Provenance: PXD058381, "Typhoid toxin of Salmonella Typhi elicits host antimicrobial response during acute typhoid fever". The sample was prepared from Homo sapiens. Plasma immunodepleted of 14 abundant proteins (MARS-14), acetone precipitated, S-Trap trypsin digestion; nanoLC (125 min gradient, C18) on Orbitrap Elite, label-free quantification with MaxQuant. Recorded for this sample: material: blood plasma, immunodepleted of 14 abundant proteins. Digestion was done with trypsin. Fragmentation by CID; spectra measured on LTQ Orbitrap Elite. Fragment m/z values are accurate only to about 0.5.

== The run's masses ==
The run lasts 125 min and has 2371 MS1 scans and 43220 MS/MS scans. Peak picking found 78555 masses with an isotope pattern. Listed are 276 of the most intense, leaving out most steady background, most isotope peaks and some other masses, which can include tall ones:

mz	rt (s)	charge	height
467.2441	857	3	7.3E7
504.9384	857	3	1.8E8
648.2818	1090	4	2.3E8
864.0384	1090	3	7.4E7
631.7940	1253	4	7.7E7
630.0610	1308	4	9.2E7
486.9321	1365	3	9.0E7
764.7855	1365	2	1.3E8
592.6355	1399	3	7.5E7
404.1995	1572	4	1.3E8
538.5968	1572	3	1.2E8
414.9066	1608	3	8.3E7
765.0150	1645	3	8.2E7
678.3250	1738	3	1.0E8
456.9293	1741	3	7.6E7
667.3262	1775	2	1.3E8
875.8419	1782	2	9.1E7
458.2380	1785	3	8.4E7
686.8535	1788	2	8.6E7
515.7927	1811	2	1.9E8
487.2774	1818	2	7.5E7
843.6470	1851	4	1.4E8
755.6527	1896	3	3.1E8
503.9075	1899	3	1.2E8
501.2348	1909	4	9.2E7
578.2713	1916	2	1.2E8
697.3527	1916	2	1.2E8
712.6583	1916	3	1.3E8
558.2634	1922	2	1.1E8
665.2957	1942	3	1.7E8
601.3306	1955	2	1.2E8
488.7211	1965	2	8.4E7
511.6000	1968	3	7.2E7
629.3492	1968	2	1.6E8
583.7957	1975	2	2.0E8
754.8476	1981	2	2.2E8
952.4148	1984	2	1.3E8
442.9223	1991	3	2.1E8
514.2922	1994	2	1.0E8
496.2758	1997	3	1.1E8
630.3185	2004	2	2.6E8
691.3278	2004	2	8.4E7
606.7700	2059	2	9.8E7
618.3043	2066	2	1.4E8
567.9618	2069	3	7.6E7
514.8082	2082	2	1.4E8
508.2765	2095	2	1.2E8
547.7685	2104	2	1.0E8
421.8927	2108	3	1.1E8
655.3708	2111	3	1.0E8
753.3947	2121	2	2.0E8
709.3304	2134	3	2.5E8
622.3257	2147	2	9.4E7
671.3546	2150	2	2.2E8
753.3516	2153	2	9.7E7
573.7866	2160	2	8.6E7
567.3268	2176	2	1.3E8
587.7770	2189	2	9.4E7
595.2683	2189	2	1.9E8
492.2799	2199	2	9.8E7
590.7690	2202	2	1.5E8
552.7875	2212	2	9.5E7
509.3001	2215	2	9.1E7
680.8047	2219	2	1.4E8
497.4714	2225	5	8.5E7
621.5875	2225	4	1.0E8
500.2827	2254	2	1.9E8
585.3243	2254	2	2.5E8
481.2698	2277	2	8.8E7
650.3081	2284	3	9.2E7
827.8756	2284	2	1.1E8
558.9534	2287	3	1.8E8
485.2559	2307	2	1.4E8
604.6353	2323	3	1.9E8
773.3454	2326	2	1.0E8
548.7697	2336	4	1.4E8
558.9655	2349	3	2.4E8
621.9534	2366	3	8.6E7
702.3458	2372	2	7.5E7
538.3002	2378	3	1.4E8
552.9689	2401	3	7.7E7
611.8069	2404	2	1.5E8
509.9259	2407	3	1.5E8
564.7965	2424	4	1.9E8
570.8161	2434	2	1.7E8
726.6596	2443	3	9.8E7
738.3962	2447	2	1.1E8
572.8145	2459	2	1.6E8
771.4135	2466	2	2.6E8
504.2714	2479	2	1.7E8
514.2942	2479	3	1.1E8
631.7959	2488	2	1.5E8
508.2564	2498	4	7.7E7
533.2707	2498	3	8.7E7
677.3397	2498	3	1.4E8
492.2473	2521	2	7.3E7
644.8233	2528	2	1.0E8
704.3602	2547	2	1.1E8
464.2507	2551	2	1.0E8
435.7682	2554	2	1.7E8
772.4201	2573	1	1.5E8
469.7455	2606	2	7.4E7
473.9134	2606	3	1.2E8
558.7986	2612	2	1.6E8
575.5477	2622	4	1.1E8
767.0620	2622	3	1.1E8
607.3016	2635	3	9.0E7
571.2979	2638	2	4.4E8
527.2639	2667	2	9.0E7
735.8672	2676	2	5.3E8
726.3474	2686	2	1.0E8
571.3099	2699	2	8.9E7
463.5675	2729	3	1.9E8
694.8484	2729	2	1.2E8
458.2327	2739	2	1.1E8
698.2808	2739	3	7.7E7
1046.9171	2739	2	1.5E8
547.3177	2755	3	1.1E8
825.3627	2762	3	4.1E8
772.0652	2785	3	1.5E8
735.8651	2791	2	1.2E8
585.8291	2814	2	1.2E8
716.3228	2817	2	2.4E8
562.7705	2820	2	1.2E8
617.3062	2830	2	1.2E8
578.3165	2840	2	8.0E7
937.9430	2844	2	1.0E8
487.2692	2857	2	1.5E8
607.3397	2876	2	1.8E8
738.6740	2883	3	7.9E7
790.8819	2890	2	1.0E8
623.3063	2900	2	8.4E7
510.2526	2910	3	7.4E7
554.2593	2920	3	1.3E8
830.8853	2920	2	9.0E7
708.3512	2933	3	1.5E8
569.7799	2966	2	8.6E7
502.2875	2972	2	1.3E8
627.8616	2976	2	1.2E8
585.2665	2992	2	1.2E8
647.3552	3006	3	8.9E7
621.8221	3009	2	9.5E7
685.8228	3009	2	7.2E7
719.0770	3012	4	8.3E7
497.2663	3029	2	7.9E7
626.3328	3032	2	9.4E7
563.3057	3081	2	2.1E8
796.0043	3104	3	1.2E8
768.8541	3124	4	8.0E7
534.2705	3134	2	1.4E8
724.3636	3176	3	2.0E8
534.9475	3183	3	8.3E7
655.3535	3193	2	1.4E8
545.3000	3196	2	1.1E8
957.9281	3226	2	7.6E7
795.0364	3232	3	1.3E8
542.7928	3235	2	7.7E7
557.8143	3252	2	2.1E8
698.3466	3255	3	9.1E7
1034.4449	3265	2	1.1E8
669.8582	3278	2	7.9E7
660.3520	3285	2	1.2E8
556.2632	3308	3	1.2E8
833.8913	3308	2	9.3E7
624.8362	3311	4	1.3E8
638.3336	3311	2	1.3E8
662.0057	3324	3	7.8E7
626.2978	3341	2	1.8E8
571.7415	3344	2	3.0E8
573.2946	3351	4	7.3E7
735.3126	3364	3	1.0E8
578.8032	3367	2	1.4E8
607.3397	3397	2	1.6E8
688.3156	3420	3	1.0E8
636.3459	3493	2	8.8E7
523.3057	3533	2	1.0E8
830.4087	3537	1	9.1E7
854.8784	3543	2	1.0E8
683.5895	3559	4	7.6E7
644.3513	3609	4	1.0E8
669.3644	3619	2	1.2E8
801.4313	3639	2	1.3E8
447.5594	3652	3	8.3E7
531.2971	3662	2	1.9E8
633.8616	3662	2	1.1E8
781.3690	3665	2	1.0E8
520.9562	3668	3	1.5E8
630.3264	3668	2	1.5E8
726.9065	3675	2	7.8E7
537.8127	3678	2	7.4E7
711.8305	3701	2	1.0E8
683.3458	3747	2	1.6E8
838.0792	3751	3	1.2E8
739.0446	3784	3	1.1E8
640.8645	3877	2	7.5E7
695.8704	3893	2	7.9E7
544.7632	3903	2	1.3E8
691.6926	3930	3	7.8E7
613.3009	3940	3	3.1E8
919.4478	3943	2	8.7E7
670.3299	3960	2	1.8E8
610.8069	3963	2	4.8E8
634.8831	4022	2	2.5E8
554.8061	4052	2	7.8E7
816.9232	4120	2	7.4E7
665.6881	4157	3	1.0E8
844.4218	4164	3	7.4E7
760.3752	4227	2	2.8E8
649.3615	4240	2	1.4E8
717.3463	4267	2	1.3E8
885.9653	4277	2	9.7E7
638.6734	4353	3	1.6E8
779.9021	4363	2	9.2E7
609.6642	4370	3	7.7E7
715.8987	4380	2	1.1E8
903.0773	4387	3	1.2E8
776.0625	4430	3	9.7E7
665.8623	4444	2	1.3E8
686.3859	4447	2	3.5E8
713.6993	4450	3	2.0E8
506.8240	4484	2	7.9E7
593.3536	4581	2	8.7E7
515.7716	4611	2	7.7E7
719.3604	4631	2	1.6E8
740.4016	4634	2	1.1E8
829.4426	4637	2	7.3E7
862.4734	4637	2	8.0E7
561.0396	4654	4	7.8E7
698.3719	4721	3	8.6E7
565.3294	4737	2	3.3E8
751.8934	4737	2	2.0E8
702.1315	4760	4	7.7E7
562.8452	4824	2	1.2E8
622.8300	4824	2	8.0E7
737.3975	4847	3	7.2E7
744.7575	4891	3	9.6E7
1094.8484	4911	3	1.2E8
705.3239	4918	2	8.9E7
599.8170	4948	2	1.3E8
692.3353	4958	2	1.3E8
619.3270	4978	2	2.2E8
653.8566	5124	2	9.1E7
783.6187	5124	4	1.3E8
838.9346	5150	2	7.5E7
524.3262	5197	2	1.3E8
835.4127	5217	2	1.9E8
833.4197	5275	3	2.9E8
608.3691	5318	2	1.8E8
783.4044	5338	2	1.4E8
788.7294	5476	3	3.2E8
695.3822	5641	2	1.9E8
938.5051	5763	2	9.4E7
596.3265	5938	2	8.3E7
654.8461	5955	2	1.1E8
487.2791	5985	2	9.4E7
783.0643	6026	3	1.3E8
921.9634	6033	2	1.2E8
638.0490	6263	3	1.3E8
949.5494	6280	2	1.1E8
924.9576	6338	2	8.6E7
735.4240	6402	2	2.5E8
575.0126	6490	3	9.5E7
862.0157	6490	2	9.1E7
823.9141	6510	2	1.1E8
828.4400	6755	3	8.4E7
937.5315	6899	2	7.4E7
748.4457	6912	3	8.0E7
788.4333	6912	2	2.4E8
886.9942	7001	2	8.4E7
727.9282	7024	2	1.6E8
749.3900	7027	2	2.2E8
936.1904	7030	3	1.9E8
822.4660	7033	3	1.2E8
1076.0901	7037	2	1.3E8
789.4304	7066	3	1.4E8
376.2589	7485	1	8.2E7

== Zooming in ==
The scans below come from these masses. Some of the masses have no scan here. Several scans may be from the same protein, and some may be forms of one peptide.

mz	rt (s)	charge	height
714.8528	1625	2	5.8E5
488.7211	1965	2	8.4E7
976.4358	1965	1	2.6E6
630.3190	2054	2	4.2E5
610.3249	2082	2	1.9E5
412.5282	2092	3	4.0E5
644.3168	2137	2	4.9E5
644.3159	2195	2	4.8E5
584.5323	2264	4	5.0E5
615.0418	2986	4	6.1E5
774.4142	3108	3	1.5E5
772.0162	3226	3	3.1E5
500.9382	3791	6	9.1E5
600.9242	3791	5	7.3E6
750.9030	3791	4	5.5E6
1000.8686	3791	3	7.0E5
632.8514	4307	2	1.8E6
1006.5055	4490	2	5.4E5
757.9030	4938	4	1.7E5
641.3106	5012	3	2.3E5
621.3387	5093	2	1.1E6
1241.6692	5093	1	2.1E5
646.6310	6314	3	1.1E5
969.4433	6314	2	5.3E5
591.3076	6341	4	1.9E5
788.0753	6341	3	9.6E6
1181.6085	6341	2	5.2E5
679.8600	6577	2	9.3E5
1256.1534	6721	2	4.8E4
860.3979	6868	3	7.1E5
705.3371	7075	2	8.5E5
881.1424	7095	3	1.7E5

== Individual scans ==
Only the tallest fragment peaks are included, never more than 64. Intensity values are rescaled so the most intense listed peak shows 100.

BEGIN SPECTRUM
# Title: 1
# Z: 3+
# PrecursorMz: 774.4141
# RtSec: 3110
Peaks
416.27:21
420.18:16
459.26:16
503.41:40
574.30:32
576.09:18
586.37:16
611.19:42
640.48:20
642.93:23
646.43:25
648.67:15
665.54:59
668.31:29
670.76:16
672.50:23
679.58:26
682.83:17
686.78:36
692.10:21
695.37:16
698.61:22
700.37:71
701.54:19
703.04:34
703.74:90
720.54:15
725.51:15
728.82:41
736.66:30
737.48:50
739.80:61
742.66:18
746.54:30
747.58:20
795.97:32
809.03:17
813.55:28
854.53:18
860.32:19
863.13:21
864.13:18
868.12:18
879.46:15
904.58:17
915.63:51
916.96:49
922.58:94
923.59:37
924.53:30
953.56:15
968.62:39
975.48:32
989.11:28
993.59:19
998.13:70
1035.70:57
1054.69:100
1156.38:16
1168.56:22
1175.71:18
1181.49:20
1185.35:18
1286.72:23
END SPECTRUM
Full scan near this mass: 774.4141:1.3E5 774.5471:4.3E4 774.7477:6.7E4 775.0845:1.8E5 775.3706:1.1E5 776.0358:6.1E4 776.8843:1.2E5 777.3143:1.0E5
Match: NVNFQKAINEKLGQYASPTAK
Chance of being right: 0.99
From: Complement C4-A (C4A, P0C0L4) (or a close relative)
Fragment ions: 416.27 y(4)+ | 503.41 y(5)+ | 574.30 y(6)+ | 586.37 b(5)-NH3+ | 665.54 y(18)+++ | 700.37 b(12)++ | 703.74 y(19)+++ or y(13)++ | 728.82 b(13)++ | 736.66 y(20)+++ | 737.48 y(7)+ | 795.97 y(15)++ | 860.32 y(16)++ | 904.58 y(9)-H2O+ | 915.63 b(8)+ | 922.58 y(9)+ | 923.59 y(9)+ isotope | 953.56 b(17)++ | 1035.70 y(10)+ | 1054.69 y(19)++ | 1286.72 b(11)+

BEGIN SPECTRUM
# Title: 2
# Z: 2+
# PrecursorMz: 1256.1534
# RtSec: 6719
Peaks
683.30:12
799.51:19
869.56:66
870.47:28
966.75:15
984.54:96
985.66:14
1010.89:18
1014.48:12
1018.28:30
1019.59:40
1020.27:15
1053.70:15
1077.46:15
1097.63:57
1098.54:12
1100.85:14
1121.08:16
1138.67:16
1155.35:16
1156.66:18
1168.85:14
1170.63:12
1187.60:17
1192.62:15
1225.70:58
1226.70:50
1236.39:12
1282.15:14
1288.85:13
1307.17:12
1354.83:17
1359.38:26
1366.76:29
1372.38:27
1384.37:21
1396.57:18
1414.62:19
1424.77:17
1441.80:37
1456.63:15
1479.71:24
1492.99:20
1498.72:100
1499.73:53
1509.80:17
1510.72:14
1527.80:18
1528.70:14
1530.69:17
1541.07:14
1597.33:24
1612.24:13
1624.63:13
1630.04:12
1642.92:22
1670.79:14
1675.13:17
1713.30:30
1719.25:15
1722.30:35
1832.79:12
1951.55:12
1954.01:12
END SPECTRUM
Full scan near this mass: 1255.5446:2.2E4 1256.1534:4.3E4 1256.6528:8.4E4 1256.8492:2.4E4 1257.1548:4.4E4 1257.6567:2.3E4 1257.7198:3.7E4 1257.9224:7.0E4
Match: VTASDPLDTLGSEGALS(fo)PGGVASLLR
Chance of being right: 0.40
From: Complement C4-A (C4A, P0C0L4) (or a close relative), if the peptide is right
Fragment ions: 799.51 b(8)+ | 869.56 y(9)+ | 870.47 y(9)+ isotope | 984.54 y(10)+ | 985.66 y(10)+ isotope | 1019.59 y(21)++ | 1097.63 y(11)+ | 1098.54 y(11)+ isotope | 1168.85 y(12)+ | 1225.70 y(13)+ | 1226.70 y(13)+ isotope | 1354.83 y(14)+ | 1396.57 b(15)-H2O+ | 1414.62 b(15)+ | 1424.77 y(15)-NH3+ | 1441.80 y(15)+ | 1498.72 y(16)+ | 1499.73 y(16)+ isotope | 1509.80 b(16)-H2O+ | 1510.72 b(16)-H2O+ isotope | 1527.80 b(16)+ | 1528.70 b(16)+ isotope | 1642.92 b(17)+

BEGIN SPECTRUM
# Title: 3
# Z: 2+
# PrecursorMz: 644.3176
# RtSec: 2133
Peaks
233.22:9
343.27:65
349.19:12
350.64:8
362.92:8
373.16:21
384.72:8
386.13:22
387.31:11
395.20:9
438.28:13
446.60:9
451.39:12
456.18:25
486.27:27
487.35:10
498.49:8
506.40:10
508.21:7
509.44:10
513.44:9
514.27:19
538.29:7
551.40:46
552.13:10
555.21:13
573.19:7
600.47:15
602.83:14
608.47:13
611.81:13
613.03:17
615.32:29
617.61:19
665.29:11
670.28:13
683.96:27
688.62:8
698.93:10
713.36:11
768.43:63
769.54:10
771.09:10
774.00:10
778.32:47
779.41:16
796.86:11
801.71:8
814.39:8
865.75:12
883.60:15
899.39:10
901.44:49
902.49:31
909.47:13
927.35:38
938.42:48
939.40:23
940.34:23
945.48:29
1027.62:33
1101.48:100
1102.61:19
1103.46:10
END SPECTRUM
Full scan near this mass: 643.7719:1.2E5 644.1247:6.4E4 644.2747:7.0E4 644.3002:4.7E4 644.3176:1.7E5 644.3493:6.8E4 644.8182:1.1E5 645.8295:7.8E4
Match: EMSGS(fo)PASGIPVK
Chance of being right: 0.90
From: Complement C4-A (C4A, P0C0L4) (or a close relative)
Fragment ions: 233.22 a(2)+ | 343.27 y(3)+ | 384.72 y(8)++ | 438.28 y(4)-H2O+ | 456.18 y(4)+ | 513.44 y(5)+ | 600.47 y(6)+ | 670.28 b(7)-H2O+ | 768.43 y(8)+ | 769.54 y(8)+ isotope | 814.39 b(9)-H2O+ | 883.60 y(9)+ | 927.35 b(10)-H2O+ | 945.48 b(10)+ | 1027.62 y(11)+

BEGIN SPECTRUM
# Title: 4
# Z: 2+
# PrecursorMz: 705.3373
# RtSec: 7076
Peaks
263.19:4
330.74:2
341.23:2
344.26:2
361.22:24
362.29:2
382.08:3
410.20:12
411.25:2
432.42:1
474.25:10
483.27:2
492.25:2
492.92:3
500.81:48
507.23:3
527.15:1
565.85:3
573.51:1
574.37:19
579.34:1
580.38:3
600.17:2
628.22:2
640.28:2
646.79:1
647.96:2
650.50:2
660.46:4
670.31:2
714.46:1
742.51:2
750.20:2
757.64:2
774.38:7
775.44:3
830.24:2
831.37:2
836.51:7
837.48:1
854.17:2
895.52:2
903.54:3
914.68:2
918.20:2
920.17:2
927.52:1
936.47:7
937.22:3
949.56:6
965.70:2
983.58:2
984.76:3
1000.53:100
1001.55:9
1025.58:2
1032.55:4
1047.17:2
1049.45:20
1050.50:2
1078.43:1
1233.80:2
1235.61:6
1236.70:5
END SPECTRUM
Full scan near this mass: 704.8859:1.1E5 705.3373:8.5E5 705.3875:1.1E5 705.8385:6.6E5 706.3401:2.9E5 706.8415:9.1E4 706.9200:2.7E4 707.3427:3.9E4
Match: (fo)-SFFPENWLWR
Chance of being right: 0.85
Lower-ranked matches: S(fo)FFPENWLWR [0.05]
From: Complement C4-A (C4A, P0C0L4) (or a close relative)
Fragment ions for the leading candidate: 263.19 b(2)+ | 361.22 y(2)+ | 362.29 y(2)+ isotope | 382.08 a(3)+ | 410.20 b(3)+ | 411.25 b(3)+ isotope | 474.25 y(3)+ | 500.81 y(7)++ | 507.23 b(4)+ | 574.37 y(8)++ | 660.46 y(4)+ | 774.38 y(5)+ | 775.44 y(5)+ isotope | 903.54 y(6)+ | 936.47 b(7)+ | 1000.53 y(7)+ | 1001.55 y(7)+ isotope | 1032.55 b(8)-NH3+ | 1049.45 b(8)+ | 1050.50 b(8)+ isotope | 1235.61 b(9)+ | 1236.70 b(9)+ isotope

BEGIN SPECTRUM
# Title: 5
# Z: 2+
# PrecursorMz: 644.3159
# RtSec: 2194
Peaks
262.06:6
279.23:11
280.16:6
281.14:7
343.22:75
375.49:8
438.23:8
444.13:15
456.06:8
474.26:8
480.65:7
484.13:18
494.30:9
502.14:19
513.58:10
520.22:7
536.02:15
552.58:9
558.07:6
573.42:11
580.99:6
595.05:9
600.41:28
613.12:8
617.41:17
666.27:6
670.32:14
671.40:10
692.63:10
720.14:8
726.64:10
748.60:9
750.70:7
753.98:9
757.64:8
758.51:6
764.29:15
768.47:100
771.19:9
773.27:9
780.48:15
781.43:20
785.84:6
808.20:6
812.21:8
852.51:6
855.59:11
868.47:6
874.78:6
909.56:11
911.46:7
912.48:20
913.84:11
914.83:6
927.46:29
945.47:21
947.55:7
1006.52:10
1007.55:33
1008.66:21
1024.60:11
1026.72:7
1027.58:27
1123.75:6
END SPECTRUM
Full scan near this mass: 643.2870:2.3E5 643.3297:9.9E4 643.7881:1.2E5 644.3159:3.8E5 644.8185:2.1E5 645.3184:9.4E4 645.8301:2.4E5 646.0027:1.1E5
The same precursor as scan 3. A modification may sit on another residue here, which would move the fragments between the two sites. Recurring here: that scan's b(10)+, y(3)+, y(6)+, y(8)+ and y(11)+.
Match: EMS(fo)GSPASGIPVK
Chance of being right: 0.55
Lower-ranked matches: (fo)-EMSGSPASGIPVK [0.30]
From: Complement C4-A (C4A, P0C0L4) (or a close relative)
Fragment ions for the leading candidate: 343.22 y(3)+ | 502.14 b(5)-H2O+ | 520.22 b(5)+ | 600.41 y(6)+ | 670.32 b(7)-H2O+ | 671.40 y(7)+ | 768.47 y(8)+ | 855.59 y(9)+ | 912.48 y(10)+ | 927.46 b(10)-H2O+ | 945.47 b(10)+ | 1027.58 y(11)+

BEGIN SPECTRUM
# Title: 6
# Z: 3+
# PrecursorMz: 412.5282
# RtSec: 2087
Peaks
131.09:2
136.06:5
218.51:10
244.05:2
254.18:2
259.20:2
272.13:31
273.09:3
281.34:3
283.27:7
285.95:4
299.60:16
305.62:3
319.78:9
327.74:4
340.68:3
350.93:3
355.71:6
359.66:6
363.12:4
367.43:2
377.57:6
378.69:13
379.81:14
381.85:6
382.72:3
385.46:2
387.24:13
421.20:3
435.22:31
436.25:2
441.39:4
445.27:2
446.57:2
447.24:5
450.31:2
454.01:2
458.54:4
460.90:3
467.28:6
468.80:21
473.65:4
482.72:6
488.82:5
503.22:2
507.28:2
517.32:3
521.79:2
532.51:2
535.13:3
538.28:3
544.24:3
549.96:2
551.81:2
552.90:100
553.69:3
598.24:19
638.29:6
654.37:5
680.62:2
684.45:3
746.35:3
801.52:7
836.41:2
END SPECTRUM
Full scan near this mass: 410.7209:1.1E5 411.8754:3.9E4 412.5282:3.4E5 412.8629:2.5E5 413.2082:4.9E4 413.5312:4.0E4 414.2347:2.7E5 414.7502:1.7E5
Match: MKFAC(cam)YYPR
Chance of being right: 0.99
From: Complement C4-A (C4A, P0C0L4) (or a close relative)
Fragment ions: 136.06 immonium Y | 218.51 y(3)++ | 272.13 y(2)+ | 299.60 y(4)++ | 319.78 b(5)++ | 379.81 y(5)++ | 435.22 y(3)+ | 436.25 y(3)+ isotope | 482.72 b(7)++ | 488.82 y(7)++ | 552.90 y(8)++ | 598.24 y(4)+ | 638.29 b(5)+

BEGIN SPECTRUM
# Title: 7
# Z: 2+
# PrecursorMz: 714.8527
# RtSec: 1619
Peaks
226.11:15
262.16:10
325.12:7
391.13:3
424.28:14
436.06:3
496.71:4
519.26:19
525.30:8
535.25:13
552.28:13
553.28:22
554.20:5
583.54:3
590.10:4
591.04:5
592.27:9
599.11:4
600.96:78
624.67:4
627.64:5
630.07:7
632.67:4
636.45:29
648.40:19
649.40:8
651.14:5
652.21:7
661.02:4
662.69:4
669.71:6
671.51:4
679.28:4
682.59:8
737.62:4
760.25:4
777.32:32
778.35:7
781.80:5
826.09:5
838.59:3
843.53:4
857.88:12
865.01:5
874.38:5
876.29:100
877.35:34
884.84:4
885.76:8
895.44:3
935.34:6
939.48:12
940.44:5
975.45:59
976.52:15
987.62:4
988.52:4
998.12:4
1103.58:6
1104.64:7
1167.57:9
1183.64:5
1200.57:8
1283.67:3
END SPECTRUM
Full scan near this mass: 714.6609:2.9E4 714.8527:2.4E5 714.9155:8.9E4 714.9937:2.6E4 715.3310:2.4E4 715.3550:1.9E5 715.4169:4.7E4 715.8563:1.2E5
Match: (fo)-EAPKVVEEQESR
Chance of being right: 0.90
From: Complement C4-A (C4A, P0C0L4) (or a close relative)
Fragment ions: 262.16 y(2)+ | 391.13 y(3)+ | 519.26 y(4)+ | 525.30 a(5)+ | 535.25 b(5)-H2O+ | 552.28 y(9)++ | 553.28 b(5)+ | 554.20 b(5)+ isotope | 600.96 y(10)++ | 636.45 y(11)++ | 648.40 y(5)+ | 649.40 y(5)+ isotope | 652.21 b(6)+ | 760.25 y(6)-NH3+ | 777.32 y(6)+ | 778.35 y(6)+ isotope | 876.29 y(7)+ | 877.35 y(7)+ isotope | 975.45 y(8)+ | 976.52 y(8)+ isotope | 1103.58 y(9)+ | 1167.57 b(10)+ | 1183.64 y(10)-NH3+ | 1200.57 y(10)+

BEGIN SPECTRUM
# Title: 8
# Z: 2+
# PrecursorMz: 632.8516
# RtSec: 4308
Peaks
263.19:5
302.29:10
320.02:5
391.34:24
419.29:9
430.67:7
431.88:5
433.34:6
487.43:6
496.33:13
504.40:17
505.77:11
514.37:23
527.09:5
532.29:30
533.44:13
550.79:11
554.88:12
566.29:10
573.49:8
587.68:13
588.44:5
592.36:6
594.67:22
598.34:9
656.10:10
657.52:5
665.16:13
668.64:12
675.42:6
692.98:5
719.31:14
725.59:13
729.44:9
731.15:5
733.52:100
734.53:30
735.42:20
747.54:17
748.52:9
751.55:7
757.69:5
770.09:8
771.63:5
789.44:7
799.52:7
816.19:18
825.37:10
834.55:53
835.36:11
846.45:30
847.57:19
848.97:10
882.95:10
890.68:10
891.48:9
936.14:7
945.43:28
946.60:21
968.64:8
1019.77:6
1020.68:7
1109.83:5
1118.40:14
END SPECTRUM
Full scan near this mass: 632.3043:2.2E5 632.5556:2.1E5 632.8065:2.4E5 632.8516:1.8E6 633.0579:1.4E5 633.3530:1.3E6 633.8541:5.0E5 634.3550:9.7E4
Match: K(fo)YVLPNFEVK
Chance of being right: 0.45
Lower-ranked matches: (fo)-KYVLPNFEVK [0.40]
From: Complement C4-A (C4A, P0C0L4) (or a close relative)
Fragment ions for the leading candidate: 302.29 b(2)-H2O+ | 320.02 b(2)+ | 391.34 a(3)+ | 419.29 b(3)+ | 504.40 a(4)+ or y(4)-H2O+ | 514.37 b(4)-H2O+ | 532.29 b(4)+ | 533.44 b(4)+ isotope | 554.88 y(9)++ | 733.52 y(6)+ | 734.53 y(6)+ isotope | 846.45 y(7)+ | 847.57 y(7)+ isotope | 945.43 y(8)+ | 946.60 y(8)+ isotope | 1118.40 b(9)+

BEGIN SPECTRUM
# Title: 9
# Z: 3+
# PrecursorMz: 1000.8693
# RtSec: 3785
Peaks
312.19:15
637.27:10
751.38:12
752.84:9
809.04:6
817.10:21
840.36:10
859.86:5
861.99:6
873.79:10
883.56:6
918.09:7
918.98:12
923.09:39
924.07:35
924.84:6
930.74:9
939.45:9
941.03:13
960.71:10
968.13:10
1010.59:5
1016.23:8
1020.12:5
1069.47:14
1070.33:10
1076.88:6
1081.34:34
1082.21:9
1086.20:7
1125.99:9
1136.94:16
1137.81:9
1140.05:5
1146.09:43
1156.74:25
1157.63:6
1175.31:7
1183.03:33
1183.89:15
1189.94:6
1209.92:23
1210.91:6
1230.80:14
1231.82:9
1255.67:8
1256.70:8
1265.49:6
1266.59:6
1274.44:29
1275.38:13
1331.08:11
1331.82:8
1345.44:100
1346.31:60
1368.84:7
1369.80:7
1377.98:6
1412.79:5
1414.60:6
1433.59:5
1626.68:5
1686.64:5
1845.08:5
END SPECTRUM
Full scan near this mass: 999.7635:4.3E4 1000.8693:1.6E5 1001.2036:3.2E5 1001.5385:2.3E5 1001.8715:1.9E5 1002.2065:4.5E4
Match: VLQIEKEGAIHREELVYELNPLDHR
Chance of being right: 0.99
From: Complement C4-A (C4A, P0C0L4) (or a close relative)
Fragment ions: 312.19 y(2)+ | 637.27 y(5)+ | 751.38 y(6)+ | 752.84 b(13)++ | 817.10 b(14)++ | 840.36 b(7)+ | 873.79 b(15)++ | 923.09 b(16)++ | 960.71 y(15)++ | 968.13 y(24)+++ | 1069.47 b(18)++ | 1081.34 y(18)++ | 1125.99 b(19)++ | 1136.94 y(19)-H2O++ or y(19)-NH3++ | 1156.74 y(9)+ | 1157.63 y(9)+ isotope | 1183.03 b(20)++ | 1209.92 y(20)++ | 1255.67 y(10)+ | 1256.70 y(10)+ isotope | 1274.44 y(21)++ | 1331.08 y(22)++ | 1345.44 b(23)++ | 1368.84 y(11)+ | 1626.68 y(13)+ | 1845.08 b(16)+

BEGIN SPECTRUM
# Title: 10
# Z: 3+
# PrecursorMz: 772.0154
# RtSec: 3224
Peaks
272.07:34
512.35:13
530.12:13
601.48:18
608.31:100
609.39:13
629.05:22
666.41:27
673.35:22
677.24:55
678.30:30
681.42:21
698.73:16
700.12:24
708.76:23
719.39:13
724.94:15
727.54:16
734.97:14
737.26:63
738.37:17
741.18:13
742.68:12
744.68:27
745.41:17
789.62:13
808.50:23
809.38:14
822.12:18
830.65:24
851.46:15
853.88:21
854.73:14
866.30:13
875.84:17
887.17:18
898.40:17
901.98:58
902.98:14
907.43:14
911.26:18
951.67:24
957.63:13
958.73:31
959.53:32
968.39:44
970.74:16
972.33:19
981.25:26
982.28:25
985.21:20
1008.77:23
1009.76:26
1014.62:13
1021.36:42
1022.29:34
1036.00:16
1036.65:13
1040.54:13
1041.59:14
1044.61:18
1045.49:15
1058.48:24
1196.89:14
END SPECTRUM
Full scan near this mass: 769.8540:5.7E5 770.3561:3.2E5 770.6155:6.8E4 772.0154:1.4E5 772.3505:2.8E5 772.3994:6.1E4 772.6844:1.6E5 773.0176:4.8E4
Match: LLATLC(cam)SAEVC(cam)QC(cam)AEGKC(triox)PR
Chance of being right: 0.75
From: Complement C4-A (C4A, P0C0L4) (or a close relative), if the peptide is right
Fragment ions: 272.07 y(2)+ | 512.35 b(5)+ | 530.12 b(10)++ | 608.31 y(5)+ | 609.39 y(5)+ isotope | 629.05 y(10)++ | 719.39 y(6)-H2O+ | 737.26 y(6)+ | 738.37 y(6)+ isotope | 742.68 y(12)++ | 789.62 b(14)++ | 808.50 y(7)+ | 809.38 y(7)+ isotope | 822.12 y(14)++ | 830.65 b(8)+ | 853.88 b(15)++ | 901.98 y(15)++ | 958.73 y(16)++ | 959.53 b(9)+ | 968.39 y(8)+ | 1044.61 y(18)++ | 1058.48 b(10)+

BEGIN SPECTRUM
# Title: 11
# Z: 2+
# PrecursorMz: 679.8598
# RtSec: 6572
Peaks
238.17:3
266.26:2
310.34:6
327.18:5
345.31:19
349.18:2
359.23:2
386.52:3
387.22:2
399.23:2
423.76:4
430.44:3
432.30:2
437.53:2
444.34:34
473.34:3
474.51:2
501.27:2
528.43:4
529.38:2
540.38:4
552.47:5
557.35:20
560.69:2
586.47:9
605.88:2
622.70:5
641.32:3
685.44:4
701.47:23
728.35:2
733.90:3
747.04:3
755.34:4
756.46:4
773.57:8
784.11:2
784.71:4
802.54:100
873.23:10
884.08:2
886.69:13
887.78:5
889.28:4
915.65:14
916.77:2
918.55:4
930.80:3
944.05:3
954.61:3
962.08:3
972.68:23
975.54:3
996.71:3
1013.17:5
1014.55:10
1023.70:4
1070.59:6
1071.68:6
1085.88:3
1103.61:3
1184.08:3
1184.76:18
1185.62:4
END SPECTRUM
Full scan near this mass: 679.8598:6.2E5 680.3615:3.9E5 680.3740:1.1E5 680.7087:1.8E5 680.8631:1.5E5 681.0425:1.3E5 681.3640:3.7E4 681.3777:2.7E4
Match: (fo)-LNMGITDLQGLR
Chance of being right: 0.90
From: Complement C4-A (C4A, P0C0L4) (or a close relative)
Fragment ions: 238.17 b(2)-H2O+ | 345.31 y(3)+ | 387.22 b(3)+ | 444.34 b(4)+ | 473.34 y(4)+ | 540.38 b(5)-NH3+ | 552.47 y(10)++ | 557.35 b(5)+ | 586.47 y(5)+ | 641.32 b(6)-NH3+ | 701.47 y(6)+ | 773.57 b(7)+ | 802.54 y(7)+ | 886.69 b(8)+ | 887.78 b(8)+ isotope | 915.65 y(8)+ | 916.77 y(8)+ isotope | 954.61 y(9)-H2O+ | 972.68 y(9)+ | 996.71 b(9)-H2O+ | 1014.55 b(9)+ | 1071.68 b(10)+ | 1103.61 y(10)+ | 1184.76 b(11)+ | 1185.62 b(11)+ isotope

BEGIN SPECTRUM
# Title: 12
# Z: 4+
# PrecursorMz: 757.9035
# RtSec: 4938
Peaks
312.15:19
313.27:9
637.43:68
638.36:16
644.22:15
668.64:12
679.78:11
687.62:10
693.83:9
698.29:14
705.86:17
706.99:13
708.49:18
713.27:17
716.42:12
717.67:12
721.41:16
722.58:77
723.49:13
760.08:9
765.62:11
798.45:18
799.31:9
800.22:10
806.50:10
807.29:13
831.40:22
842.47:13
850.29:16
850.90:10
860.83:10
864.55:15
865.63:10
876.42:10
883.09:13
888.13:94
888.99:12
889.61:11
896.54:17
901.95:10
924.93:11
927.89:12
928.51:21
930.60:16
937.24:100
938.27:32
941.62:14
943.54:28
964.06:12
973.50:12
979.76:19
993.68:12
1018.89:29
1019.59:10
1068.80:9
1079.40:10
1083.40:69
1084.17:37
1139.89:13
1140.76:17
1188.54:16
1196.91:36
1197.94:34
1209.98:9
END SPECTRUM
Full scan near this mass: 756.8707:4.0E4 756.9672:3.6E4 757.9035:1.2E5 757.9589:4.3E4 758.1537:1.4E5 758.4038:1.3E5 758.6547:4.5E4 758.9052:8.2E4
Match: unknown

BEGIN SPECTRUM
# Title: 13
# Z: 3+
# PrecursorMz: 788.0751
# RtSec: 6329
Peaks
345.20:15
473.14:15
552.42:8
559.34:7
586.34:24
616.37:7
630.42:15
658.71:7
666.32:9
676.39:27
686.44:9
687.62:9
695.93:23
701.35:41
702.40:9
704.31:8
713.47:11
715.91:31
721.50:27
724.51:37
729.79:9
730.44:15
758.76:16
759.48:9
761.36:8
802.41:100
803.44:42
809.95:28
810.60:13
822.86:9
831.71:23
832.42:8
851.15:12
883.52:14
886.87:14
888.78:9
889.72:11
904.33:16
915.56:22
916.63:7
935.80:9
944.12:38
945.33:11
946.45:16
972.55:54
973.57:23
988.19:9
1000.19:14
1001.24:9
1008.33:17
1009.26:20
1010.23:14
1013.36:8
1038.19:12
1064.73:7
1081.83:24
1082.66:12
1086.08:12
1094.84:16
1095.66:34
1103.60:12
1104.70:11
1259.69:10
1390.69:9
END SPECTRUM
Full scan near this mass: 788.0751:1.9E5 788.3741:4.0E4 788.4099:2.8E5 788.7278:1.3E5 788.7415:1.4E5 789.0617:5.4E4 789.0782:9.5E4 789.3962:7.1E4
Compared with scan 11, this peptide measures about 1003.50 Da heavier. Shared peaks include scan 11's y(4)+, y(5)+, y(6)+, y(7)+, y(8)+, y(9)+, y(10)+ and y(10)++. Moved by the same mass: that scan's b(3)+ to 1390.69 (b(12)+ here).
Match: AEFQDALEKLNMGITDLQGLR
Chance of being right: 0.99
From: Complement C4-A (C4A, P0C0L4) (or a close relative)
Fragment ions: 345.20 y(3)+ | 473.14 y(4)+ | 552.42 y(10)++ | 586.34 y(5)+ | 630.42 b(11)++ | 695.93 b(12)++ | 701.35 y(6)+ | 702.40 y(6)+ isotope | 724.51 b(13)++ | 729.79 y(13)++ | 802.41 y(7)+ | 803.44 y(7)+ isotope | 831.71 b(15)++ | 851.15 y(15)++ | 888.78 b(16)++ | 904.33 b(8)+ | 915.56 y(8)+ | 916.63 y(8)+ isotope | 944.12 y(17)++ | 972.55 y(9)+ | 973.57 y(9)+ isotope | 1008.33 y(18)++ | 1038.19 b(19)++ | 1081.83 y(19)++ | 1094.84 b(20)++ | 1103.60 y(10)+ | 1259.69 b(11)+ | 1390.69 b(12)+

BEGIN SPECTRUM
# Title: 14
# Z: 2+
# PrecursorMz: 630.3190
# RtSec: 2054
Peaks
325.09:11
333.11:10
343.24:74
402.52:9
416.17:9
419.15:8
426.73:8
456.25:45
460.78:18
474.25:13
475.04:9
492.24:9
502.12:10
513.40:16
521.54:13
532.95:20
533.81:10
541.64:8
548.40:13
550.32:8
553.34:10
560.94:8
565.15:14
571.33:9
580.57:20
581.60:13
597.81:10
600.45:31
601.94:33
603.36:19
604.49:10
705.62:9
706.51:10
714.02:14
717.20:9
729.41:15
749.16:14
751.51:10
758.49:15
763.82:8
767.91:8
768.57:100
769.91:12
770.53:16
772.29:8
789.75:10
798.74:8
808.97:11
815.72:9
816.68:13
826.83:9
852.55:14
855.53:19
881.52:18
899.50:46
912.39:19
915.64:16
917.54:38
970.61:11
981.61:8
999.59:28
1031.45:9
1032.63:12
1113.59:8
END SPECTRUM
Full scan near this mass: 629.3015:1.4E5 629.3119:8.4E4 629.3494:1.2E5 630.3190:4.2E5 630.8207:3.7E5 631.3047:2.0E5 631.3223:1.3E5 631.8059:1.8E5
Relative to scan 3, the neutral mass is about 28.00 Da lighter. The peaks in common include scan 3's y(3)+, y(4)+, y(5)+, y(6)+ and y(8)+. Moved by the same mass: that scan's b(10)+ to 917.54, y(9)+ to 855.53, y(11)+ to 999.59.
Match: EMSGSPASGIPVK
Chance of being right: 0.99
From: Complement C4-A (C4A, P0C0L4) (or a close relative)
Fragment ions: 343.24 y(3)+ | 419.15 y(9)-H2O++ | 456.25 y(4)+ | 474.25 b(5)-H2O+ | 492.24 b(5)+ | 513.40 y(5)+ | 571.33 b(6)-H2O+ | 600.45 y(6)+ | 729.41 b(8)-H2O+ | 751.51 y(8)-NH3+ | 768.57 y(8)+ | 855.53 y(9)+ | 899.50 b(10)-H2O+ | 917.54 b(10)+ | 981.61 y(11)-H2O+ | 999.59 y(11)+ | 1113.59 b(12)+

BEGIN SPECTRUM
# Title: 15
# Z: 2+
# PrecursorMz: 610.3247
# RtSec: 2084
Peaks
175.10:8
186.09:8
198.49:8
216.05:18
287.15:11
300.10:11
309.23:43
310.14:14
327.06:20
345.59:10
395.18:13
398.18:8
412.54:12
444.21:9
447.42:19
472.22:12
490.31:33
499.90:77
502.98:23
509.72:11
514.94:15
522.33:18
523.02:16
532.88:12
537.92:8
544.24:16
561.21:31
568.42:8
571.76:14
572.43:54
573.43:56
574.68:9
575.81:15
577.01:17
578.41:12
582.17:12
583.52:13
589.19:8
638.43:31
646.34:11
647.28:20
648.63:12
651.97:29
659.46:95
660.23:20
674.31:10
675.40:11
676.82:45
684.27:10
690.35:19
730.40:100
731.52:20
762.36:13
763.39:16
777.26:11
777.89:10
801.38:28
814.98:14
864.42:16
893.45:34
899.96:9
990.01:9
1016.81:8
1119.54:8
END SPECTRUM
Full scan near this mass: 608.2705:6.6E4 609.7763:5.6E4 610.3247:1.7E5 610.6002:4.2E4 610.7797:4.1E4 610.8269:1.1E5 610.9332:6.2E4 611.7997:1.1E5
Match: (fo)-LGQYASPTAKR
Chance of being right: 0.80
From: Complement C4-A (C4A, P0C0L4) (or a close relative), if the peptide is right
Fragment ions: 175.10 y(1)+ | 309.23 b(3)-H2O+ | 327.06 b(3)+ | 447.42 y(8)++ | 472.22 b(4)-H2O+ | 490.31 b(4)+ | 544.24 b(5)-NH3+ | 561.21 b(5)+ | 572.43 y(5)+ | 659.46 y(6)+ | 730.40 y(7)+ | 731.52 y(7)+ isotope | 893.45 y(8)+

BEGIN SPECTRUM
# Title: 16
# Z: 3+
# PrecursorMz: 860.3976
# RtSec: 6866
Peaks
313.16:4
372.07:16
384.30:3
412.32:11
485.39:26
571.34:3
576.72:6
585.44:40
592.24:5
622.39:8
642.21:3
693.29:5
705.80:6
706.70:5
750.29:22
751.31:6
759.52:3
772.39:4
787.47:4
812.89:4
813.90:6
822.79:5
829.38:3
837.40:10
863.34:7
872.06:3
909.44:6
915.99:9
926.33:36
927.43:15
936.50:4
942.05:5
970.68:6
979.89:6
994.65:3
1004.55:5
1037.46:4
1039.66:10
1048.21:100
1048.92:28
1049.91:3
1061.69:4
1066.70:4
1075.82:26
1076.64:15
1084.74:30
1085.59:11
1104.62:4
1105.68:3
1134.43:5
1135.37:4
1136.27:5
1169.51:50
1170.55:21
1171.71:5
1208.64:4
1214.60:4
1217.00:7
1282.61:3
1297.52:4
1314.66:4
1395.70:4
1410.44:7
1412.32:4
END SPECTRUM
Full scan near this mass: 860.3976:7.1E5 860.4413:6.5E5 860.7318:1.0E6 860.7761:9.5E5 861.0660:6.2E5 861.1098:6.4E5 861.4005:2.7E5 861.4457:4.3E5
Match: (fo)-TLEIPGNSDPNMIPDGDFNSYVR
Chance of being right: 0.40
From: Complement C4-A (C4A, P0C0L4) (or a close relative), if the peptide is right
Fragment ions: 372.07 b(3)+ | 485.39 b(4)+ | 585.44 y(10)++ | 705.80 b(13)++ | 812.89 y(14)++ | 1048.21 y(19)++ | 1104.62 y(20)++ | 1169.51 y(10)+ | 1170.55 y(10)+ isotope | 1282.61 y(11)+ | 1297.52 b(12)+

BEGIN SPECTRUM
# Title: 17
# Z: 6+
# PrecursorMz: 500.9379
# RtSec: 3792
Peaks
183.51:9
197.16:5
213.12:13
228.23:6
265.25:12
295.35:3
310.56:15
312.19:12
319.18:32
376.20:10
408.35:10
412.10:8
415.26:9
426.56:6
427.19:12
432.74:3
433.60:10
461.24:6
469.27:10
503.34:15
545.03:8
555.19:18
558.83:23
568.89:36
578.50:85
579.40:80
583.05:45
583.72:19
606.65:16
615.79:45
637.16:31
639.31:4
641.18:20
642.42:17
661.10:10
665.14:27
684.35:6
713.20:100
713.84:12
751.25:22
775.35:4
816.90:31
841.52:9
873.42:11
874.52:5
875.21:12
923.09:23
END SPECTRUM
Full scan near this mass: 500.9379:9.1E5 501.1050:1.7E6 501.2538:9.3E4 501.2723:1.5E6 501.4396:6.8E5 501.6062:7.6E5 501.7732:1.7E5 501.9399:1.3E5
Same neutral mass as scan 9, at another charge and at about the same time. Shared peaks include scan 9's b(14)++, b(15)++, b(16)++, y(2)+, y(5)+ and y(6)+.
Match: VLQIEKEGAIHREELVYELNPLDHR
Chance of being right: 0.90
From: Complement C4-A (C4A, P0C0L4) (or a close relative)
Fragment ions: 213.12 b(2)+ | 312.19 y(2)+ | 319.18 y(5)++ | 376.20 y(6)++ | 427.19 y(3)+ | 432.74 y(7)++ | 545.03 b(14)+++ | 583.05 b(15)+++ or b(5)+ | 615.79 b(16)+++ | 637.16 y(5)+ | 713.20 b(18)+++ | 751.25 y(6)+ | 816.90 b(14)++ | 873.42 b(15)++ | 923.09 b(16)++

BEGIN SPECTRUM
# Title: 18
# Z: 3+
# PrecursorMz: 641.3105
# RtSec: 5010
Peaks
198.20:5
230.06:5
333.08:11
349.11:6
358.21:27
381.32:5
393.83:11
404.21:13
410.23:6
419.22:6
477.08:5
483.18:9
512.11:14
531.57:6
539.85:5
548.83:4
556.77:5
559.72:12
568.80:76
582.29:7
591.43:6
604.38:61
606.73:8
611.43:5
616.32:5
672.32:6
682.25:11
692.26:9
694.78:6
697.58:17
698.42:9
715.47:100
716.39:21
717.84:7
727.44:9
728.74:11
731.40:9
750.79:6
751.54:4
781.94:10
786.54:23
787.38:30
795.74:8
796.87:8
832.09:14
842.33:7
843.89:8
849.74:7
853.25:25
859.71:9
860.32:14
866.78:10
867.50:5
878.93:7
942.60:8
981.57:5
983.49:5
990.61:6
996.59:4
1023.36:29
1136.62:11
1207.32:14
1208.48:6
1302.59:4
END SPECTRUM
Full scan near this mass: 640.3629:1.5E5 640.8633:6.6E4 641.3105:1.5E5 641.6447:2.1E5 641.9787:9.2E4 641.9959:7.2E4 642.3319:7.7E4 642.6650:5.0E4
Match: GC(cam)GEQ(-nh3)TMIYLAPTLAASR
Chance of being right: 0.35
From: Complement C4-A (C4A, P0C0L4) (or a close relative), if the peptide is right
Fragment ions: 333.08 y(3)+ | 358.21 y(7)++ | 393.83 y(8)++ | 404.21 y(4)+ or b(4)+ | 512.11 b(9)++ | 559.72 b(10)-H2O++ | 568.80 b(10)++ | 604.38 b(11)++ | 616.32 b(6)+ | 715.47 y(7)+ | 716.39 y(7)+ isotope | 786.54 y(8)+ or b(15)-H2O++ | 795.74 b(15)++ | 842.33 b(8)-H2O+ | 843.89 y(16)-H2O++ | 853.25 y(16)++ | 860.32 b(8)+ | 1023.36 b(9)+ | 1136.62 b(10)+ | 1207.32 b(11)+ | 1208.48 b(11)+ isotope

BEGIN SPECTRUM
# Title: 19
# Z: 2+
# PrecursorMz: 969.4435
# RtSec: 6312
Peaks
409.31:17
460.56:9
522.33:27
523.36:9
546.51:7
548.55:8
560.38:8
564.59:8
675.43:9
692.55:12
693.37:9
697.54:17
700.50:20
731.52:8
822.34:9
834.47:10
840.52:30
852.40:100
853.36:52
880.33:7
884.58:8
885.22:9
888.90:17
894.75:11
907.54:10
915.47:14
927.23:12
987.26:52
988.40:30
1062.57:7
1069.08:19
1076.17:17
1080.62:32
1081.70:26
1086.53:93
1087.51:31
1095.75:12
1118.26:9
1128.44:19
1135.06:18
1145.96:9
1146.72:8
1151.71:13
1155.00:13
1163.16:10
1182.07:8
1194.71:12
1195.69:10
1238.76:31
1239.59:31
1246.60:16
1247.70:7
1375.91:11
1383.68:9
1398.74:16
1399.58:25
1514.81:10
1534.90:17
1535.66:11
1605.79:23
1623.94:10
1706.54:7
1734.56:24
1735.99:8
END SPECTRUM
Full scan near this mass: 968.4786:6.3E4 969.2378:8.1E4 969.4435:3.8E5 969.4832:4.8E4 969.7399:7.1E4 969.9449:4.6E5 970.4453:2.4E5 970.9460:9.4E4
Match: (fo)-LLATLC(cam)SAEVC(cam)QC(cam)AEGK
Chance of being right: 0.90
From: Complement C4-A (C4A, P0C0L4) (or a close relative)
Fragment ions: 409.31 b(4)-H2O+ | 522.33 b(5)-H2O+ | 523.36 b(5)-H2O+ isotope | 546.51 y(5)-H2O+ | 675.43 y(6)-NH3+ | 692.55 y(6)+ | 700.50 b(6)+ | 834.47 y(7)-H2O+ | 840.52 b(8)-H2O+ | 852.40 y(7)+ | 853.36 y(7)+ isotope | 987.26 b(9)+ | 988.40 b(9)+ isotope | 1062.57 y(9)-H2O+ | 1080.62 y(9)+ | 1081.70 y(9)+ isotope | 1086.53 b(10)+ | 1087.51 b(10)+ isotope | 1151.71 y(10)+ | 1238.76 y(11)+ | 1246.60 b(11)+ | 1247.70 b(11)+ isotope | 1398.74 y(12)+ | 1534.90 b(13)+ | 1605.79 b(14)+

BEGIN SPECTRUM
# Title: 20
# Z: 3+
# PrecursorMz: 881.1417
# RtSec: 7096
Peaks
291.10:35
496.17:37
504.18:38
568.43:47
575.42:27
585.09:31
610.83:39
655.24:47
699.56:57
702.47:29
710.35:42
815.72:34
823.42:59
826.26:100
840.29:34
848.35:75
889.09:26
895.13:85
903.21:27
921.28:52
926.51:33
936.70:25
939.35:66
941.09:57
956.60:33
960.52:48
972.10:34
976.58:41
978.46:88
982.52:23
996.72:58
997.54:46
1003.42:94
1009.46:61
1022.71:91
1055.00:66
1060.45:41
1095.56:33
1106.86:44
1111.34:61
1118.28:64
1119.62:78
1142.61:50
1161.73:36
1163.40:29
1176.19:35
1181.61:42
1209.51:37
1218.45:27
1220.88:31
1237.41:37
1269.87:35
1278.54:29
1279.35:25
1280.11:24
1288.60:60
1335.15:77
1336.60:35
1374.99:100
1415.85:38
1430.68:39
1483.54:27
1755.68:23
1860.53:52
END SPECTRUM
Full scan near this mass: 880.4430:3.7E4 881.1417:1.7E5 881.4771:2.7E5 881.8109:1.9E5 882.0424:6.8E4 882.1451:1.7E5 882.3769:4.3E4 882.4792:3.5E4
Match: (fo)-LHLETDSLALVALGALDTALYAAGSK
Chance of being right: 0.30
From: Complement C4-A (C4A, P0C0L4) (or a close relative), if the peptide is right
Fragment ions: 291.10 y(3)+ | 702.47 y(15)-H2O++ | 823.42 b(16)++ | 996.72 y(10)+ | 997.54 y(10)+ isotope | 1163.40 y(12)-NH3+ | 1176.19 b(23)++

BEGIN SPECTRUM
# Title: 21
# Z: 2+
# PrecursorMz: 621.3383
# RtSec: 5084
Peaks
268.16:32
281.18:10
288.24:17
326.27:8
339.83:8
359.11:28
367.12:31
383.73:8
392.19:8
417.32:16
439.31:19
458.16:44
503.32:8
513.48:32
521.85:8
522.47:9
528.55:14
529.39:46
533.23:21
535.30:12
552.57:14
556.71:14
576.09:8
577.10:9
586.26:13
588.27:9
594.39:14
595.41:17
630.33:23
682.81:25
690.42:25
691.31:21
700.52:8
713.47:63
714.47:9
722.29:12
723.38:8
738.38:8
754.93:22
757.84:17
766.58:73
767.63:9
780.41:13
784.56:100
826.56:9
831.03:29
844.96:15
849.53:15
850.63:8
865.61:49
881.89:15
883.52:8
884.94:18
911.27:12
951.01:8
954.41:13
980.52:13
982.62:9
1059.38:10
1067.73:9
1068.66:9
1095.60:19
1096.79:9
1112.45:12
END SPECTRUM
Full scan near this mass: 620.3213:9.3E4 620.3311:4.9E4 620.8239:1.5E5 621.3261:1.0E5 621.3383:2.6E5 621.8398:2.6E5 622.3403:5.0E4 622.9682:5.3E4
Match: (fo)-GLC(cam)VATPVQLR
Chance of being right: 0.90
From: Complement C4-A (C4A, P0C0L4) (or a close relative)
Fragment ions: 288.24 y(2)+ | 359.11 b(3)+ | 458.16 b(4)+ | 513.48 y(9)-H2O++ | 522.47 y(9)++ | 529.39 b(5)+ | 595.41 y(5)-NH3+ | 630.33 b(6)+ | 713.47 y(6)+ | 714.47 y(6)+ isotope | 784.56 y(7)+ | 826.56 b(8)+ | 883.52 y(8)+ | 954.41 b(9)+ | 1067.73 b(10)+

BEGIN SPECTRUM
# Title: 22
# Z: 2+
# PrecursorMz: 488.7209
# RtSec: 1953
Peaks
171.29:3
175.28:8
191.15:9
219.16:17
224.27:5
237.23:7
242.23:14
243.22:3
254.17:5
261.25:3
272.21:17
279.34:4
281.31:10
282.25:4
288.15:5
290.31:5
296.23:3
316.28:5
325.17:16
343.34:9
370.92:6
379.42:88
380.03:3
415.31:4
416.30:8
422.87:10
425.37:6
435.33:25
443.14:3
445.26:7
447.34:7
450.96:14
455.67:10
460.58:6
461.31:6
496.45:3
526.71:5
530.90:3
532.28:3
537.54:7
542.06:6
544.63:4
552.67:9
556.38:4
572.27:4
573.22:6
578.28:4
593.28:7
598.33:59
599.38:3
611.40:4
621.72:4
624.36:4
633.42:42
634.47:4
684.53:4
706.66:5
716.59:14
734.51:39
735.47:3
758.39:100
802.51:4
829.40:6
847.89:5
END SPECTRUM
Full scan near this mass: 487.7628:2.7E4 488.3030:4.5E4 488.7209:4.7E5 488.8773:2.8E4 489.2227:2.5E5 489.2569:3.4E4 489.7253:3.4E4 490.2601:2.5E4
Relative to scan 6, the neutral mass is about 259.14 Da lighter. Recurring here: scan 6's y(2)+, y(3)+ and y(4)+.
Match: FAC(cam)YYPR
Chance of being right: 0.99
From: Complement C4-A (C4A, P0C0L4) (or a close relative)
Fragment ions: 175.28 y(1)+ | 191.15 a(2)+ | 219.16 b(2)+ | 254.17 y(2)-H2O+ | 272.21 y(2)+ | 435.33 y(3)+ | 598.33 y(4)+ | 599.38 y(4)+ isotope | 758.39 y(5)+ | 802.51 b(6)+ | 829.40 y(6)+

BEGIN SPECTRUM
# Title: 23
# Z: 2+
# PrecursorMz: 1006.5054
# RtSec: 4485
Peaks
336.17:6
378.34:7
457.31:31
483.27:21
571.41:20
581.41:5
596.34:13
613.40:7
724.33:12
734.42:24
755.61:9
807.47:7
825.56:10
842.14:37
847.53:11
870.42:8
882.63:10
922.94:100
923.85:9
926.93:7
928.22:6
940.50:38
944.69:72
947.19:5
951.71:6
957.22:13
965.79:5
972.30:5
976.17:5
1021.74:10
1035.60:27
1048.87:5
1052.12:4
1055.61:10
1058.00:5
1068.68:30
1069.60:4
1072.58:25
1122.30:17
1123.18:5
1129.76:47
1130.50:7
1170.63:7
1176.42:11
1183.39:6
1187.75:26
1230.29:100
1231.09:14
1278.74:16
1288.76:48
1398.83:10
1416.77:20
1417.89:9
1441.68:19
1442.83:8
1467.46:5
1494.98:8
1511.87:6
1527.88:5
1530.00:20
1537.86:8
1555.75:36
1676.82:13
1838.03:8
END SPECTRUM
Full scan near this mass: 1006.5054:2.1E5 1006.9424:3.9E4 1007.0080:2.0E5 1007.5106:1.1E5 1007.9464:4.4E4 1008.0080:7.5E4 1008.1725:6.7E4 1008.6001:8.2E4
Match: (fo)-GHLFLQTDQPIYNPGQR
Chance of being right: 0.85
From: Complement C4-A (C4A, P0C0L4) (or a close relative)
Fragment ions: 336.17 b(3)+ | 457.31 y(4)+ | 483.27 b(4)+ | 571.41 y(5)+ | 596.34 b(5)+ | 724.33 b(6)+ | 734.42 y(6)+ | 807.47 b(7)-H2O+ | 825.56 b(7)+ | 847.53 y(7)+ | 940.50 b(8)+ | 944.69 y(8)+ | 1055.61 y(9)-NH3+ | 1068.68 b(9)+ | 1069.60 b(9)+ isotope | 1072.58 y(9)+ | 1170.63 y(10)-NH3+ | 1187.75 y(10)+ | 1278.74 b(11)+ | 1288.76 y(11)+ | 1398.83 y(12)-H2O+ | 1416.77 y(12)+ | 1417.89 y(12)+ isotope | 1441.68 b(12)+ | 1442.83 b(12)+ isotope | 1511.87 y(13)-H2O+ | 1527.88 a(13)+ | 1530.00 y(13)+ | 1537.86 b(13)-H2O+ | 1555.75 b(13)+ | 1676.82 y(14)+ | 1838.03 b(16)+

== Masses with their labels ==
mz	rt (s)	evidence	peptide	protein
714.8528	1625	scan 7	(fo)-EAPKVVEEQESR	C4A (or a close relative)
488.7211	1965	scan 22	FAC(cam)YYPR	C4A (or a close relative)
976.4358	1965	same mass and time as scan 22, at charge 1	FAC(cam)YYPR	C4A (or a close relative)
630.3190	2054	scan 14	EMSGSPASGIPVK	C4A (or a close relative)
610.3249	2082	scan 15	(fo)-LGQYASPTAKR (uncertain)	C4A (or a close relative), if the peptide is right
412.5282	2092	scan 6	MKFAC(cam)YYPR	C4A (or a close relative)
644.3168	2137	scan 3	EMSGS(fo)PASGIPVK	C4A (or a close relative)
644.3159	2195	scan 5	EMS(fo)GSPASGIPVK (site uncertain)	C4A (or a close relative)
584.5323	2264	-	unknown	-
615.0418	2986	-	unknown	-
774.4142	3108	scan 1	NVNFQKAINEKLGQYASPTAK	C4A (or a close relative)
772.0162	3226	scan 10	LLATLC(cam)SAEVC(cam)QC(cam)AEGKC(triox)PR (uncertain)	C4A (or a close relative), if the peptide is right
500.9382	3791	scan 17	VLQIEKEGAIHREELVYELNPLDHR	C4A (or a close relative)
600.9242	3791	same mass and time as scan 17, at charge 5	VLQIEKEGAIHREELVYELNPLDHR	C4A (or a close relative)
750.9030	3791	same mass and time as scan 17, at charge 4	VLQIEKEGAIHREELVYELNPLDHR	C4A (or a close relative)
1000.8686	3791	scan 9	VLQIEKEGAIHREELVYELNPLDHR	C4A (or a close relative)
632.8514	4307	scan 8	K(fo)YVLPNFEVK (site uncertain)	C4A (or a close relative)
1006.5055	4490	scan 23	(fo)-GHLFLQTDQPIYNPGQR	C4A (or a close relative)
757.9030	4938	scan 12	unknown	-
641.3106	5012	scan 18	GC(cam)GEQ(-nh3)TMIYLAPTLAASR (only a guess)	C4A (or a close relative), if the peptide is right
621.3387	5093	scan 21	(fo)-GLC(cam)VATPVQLR	C4A (or a close relative)
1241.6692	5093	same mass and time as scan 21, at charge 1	(fo)-GLC(cam)VATPVQLR	C4A (or a close relative)
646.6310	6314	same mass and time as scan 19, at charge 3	(fo)-LLATLC(cam)SAEVC(cam)QC(cam)AEGK	C4A (or a close relative)
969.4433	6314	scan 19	(fo)-LLATLC(cam)SAEVC(cam)QC(cam)AEGK	C4A (or a close relative)
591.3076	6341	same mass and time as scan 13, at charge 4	AEFQDALEKLNMGITDLQGLR	C4A (or a close relative)
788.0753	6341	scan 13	AEFQDALEKLNMGITDLQGLR	C4A (or a close relative)
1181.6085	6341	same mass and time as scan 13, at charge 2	AEFQDALEKLNMGITDLQGLR	C4A (or a close relative)
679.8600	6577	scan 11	(fo)-LNMGITDLQGLR	C4A (or a close relative)
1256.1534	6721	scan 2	VTASDPLDTLGSEGALS(fo)PGGVASLLR (only a guess)	C4A (or a close relative), if the peptide is right
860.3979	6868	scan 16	(fo)-TLEIPGNSDPNMIPDGDFNSYVR (only a guess)	C4A (or a close relative), if the peptide is right
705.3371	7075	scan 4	(fo)-SFFPENWLWR (site uncertain)	C4A (or a close relative)
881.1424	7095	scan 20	(fo)-LHLETDSLALVALGALDTALYAAGSK (only a guess)	C4A (or a close relative), if the peptide is right

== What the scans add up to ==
- Scans 1, 3, 4, 5, 6, 7, 8, 9, 11, 13, 14, 17, 19, 21, 22 and 23: 13 peptides of Complement C4-A (C4A, P0C0L4). These scans cover residues 139-155, 235-244, 317-337, 392-404, 680-700, 776-785, 818-828, 930-954, 1454-1465, 1578-1594 and 1614-1622 of its 1744 residues. Each could also come from a close relative. Scans 2, 10, 15, 16, 18 and 20 may belong here too.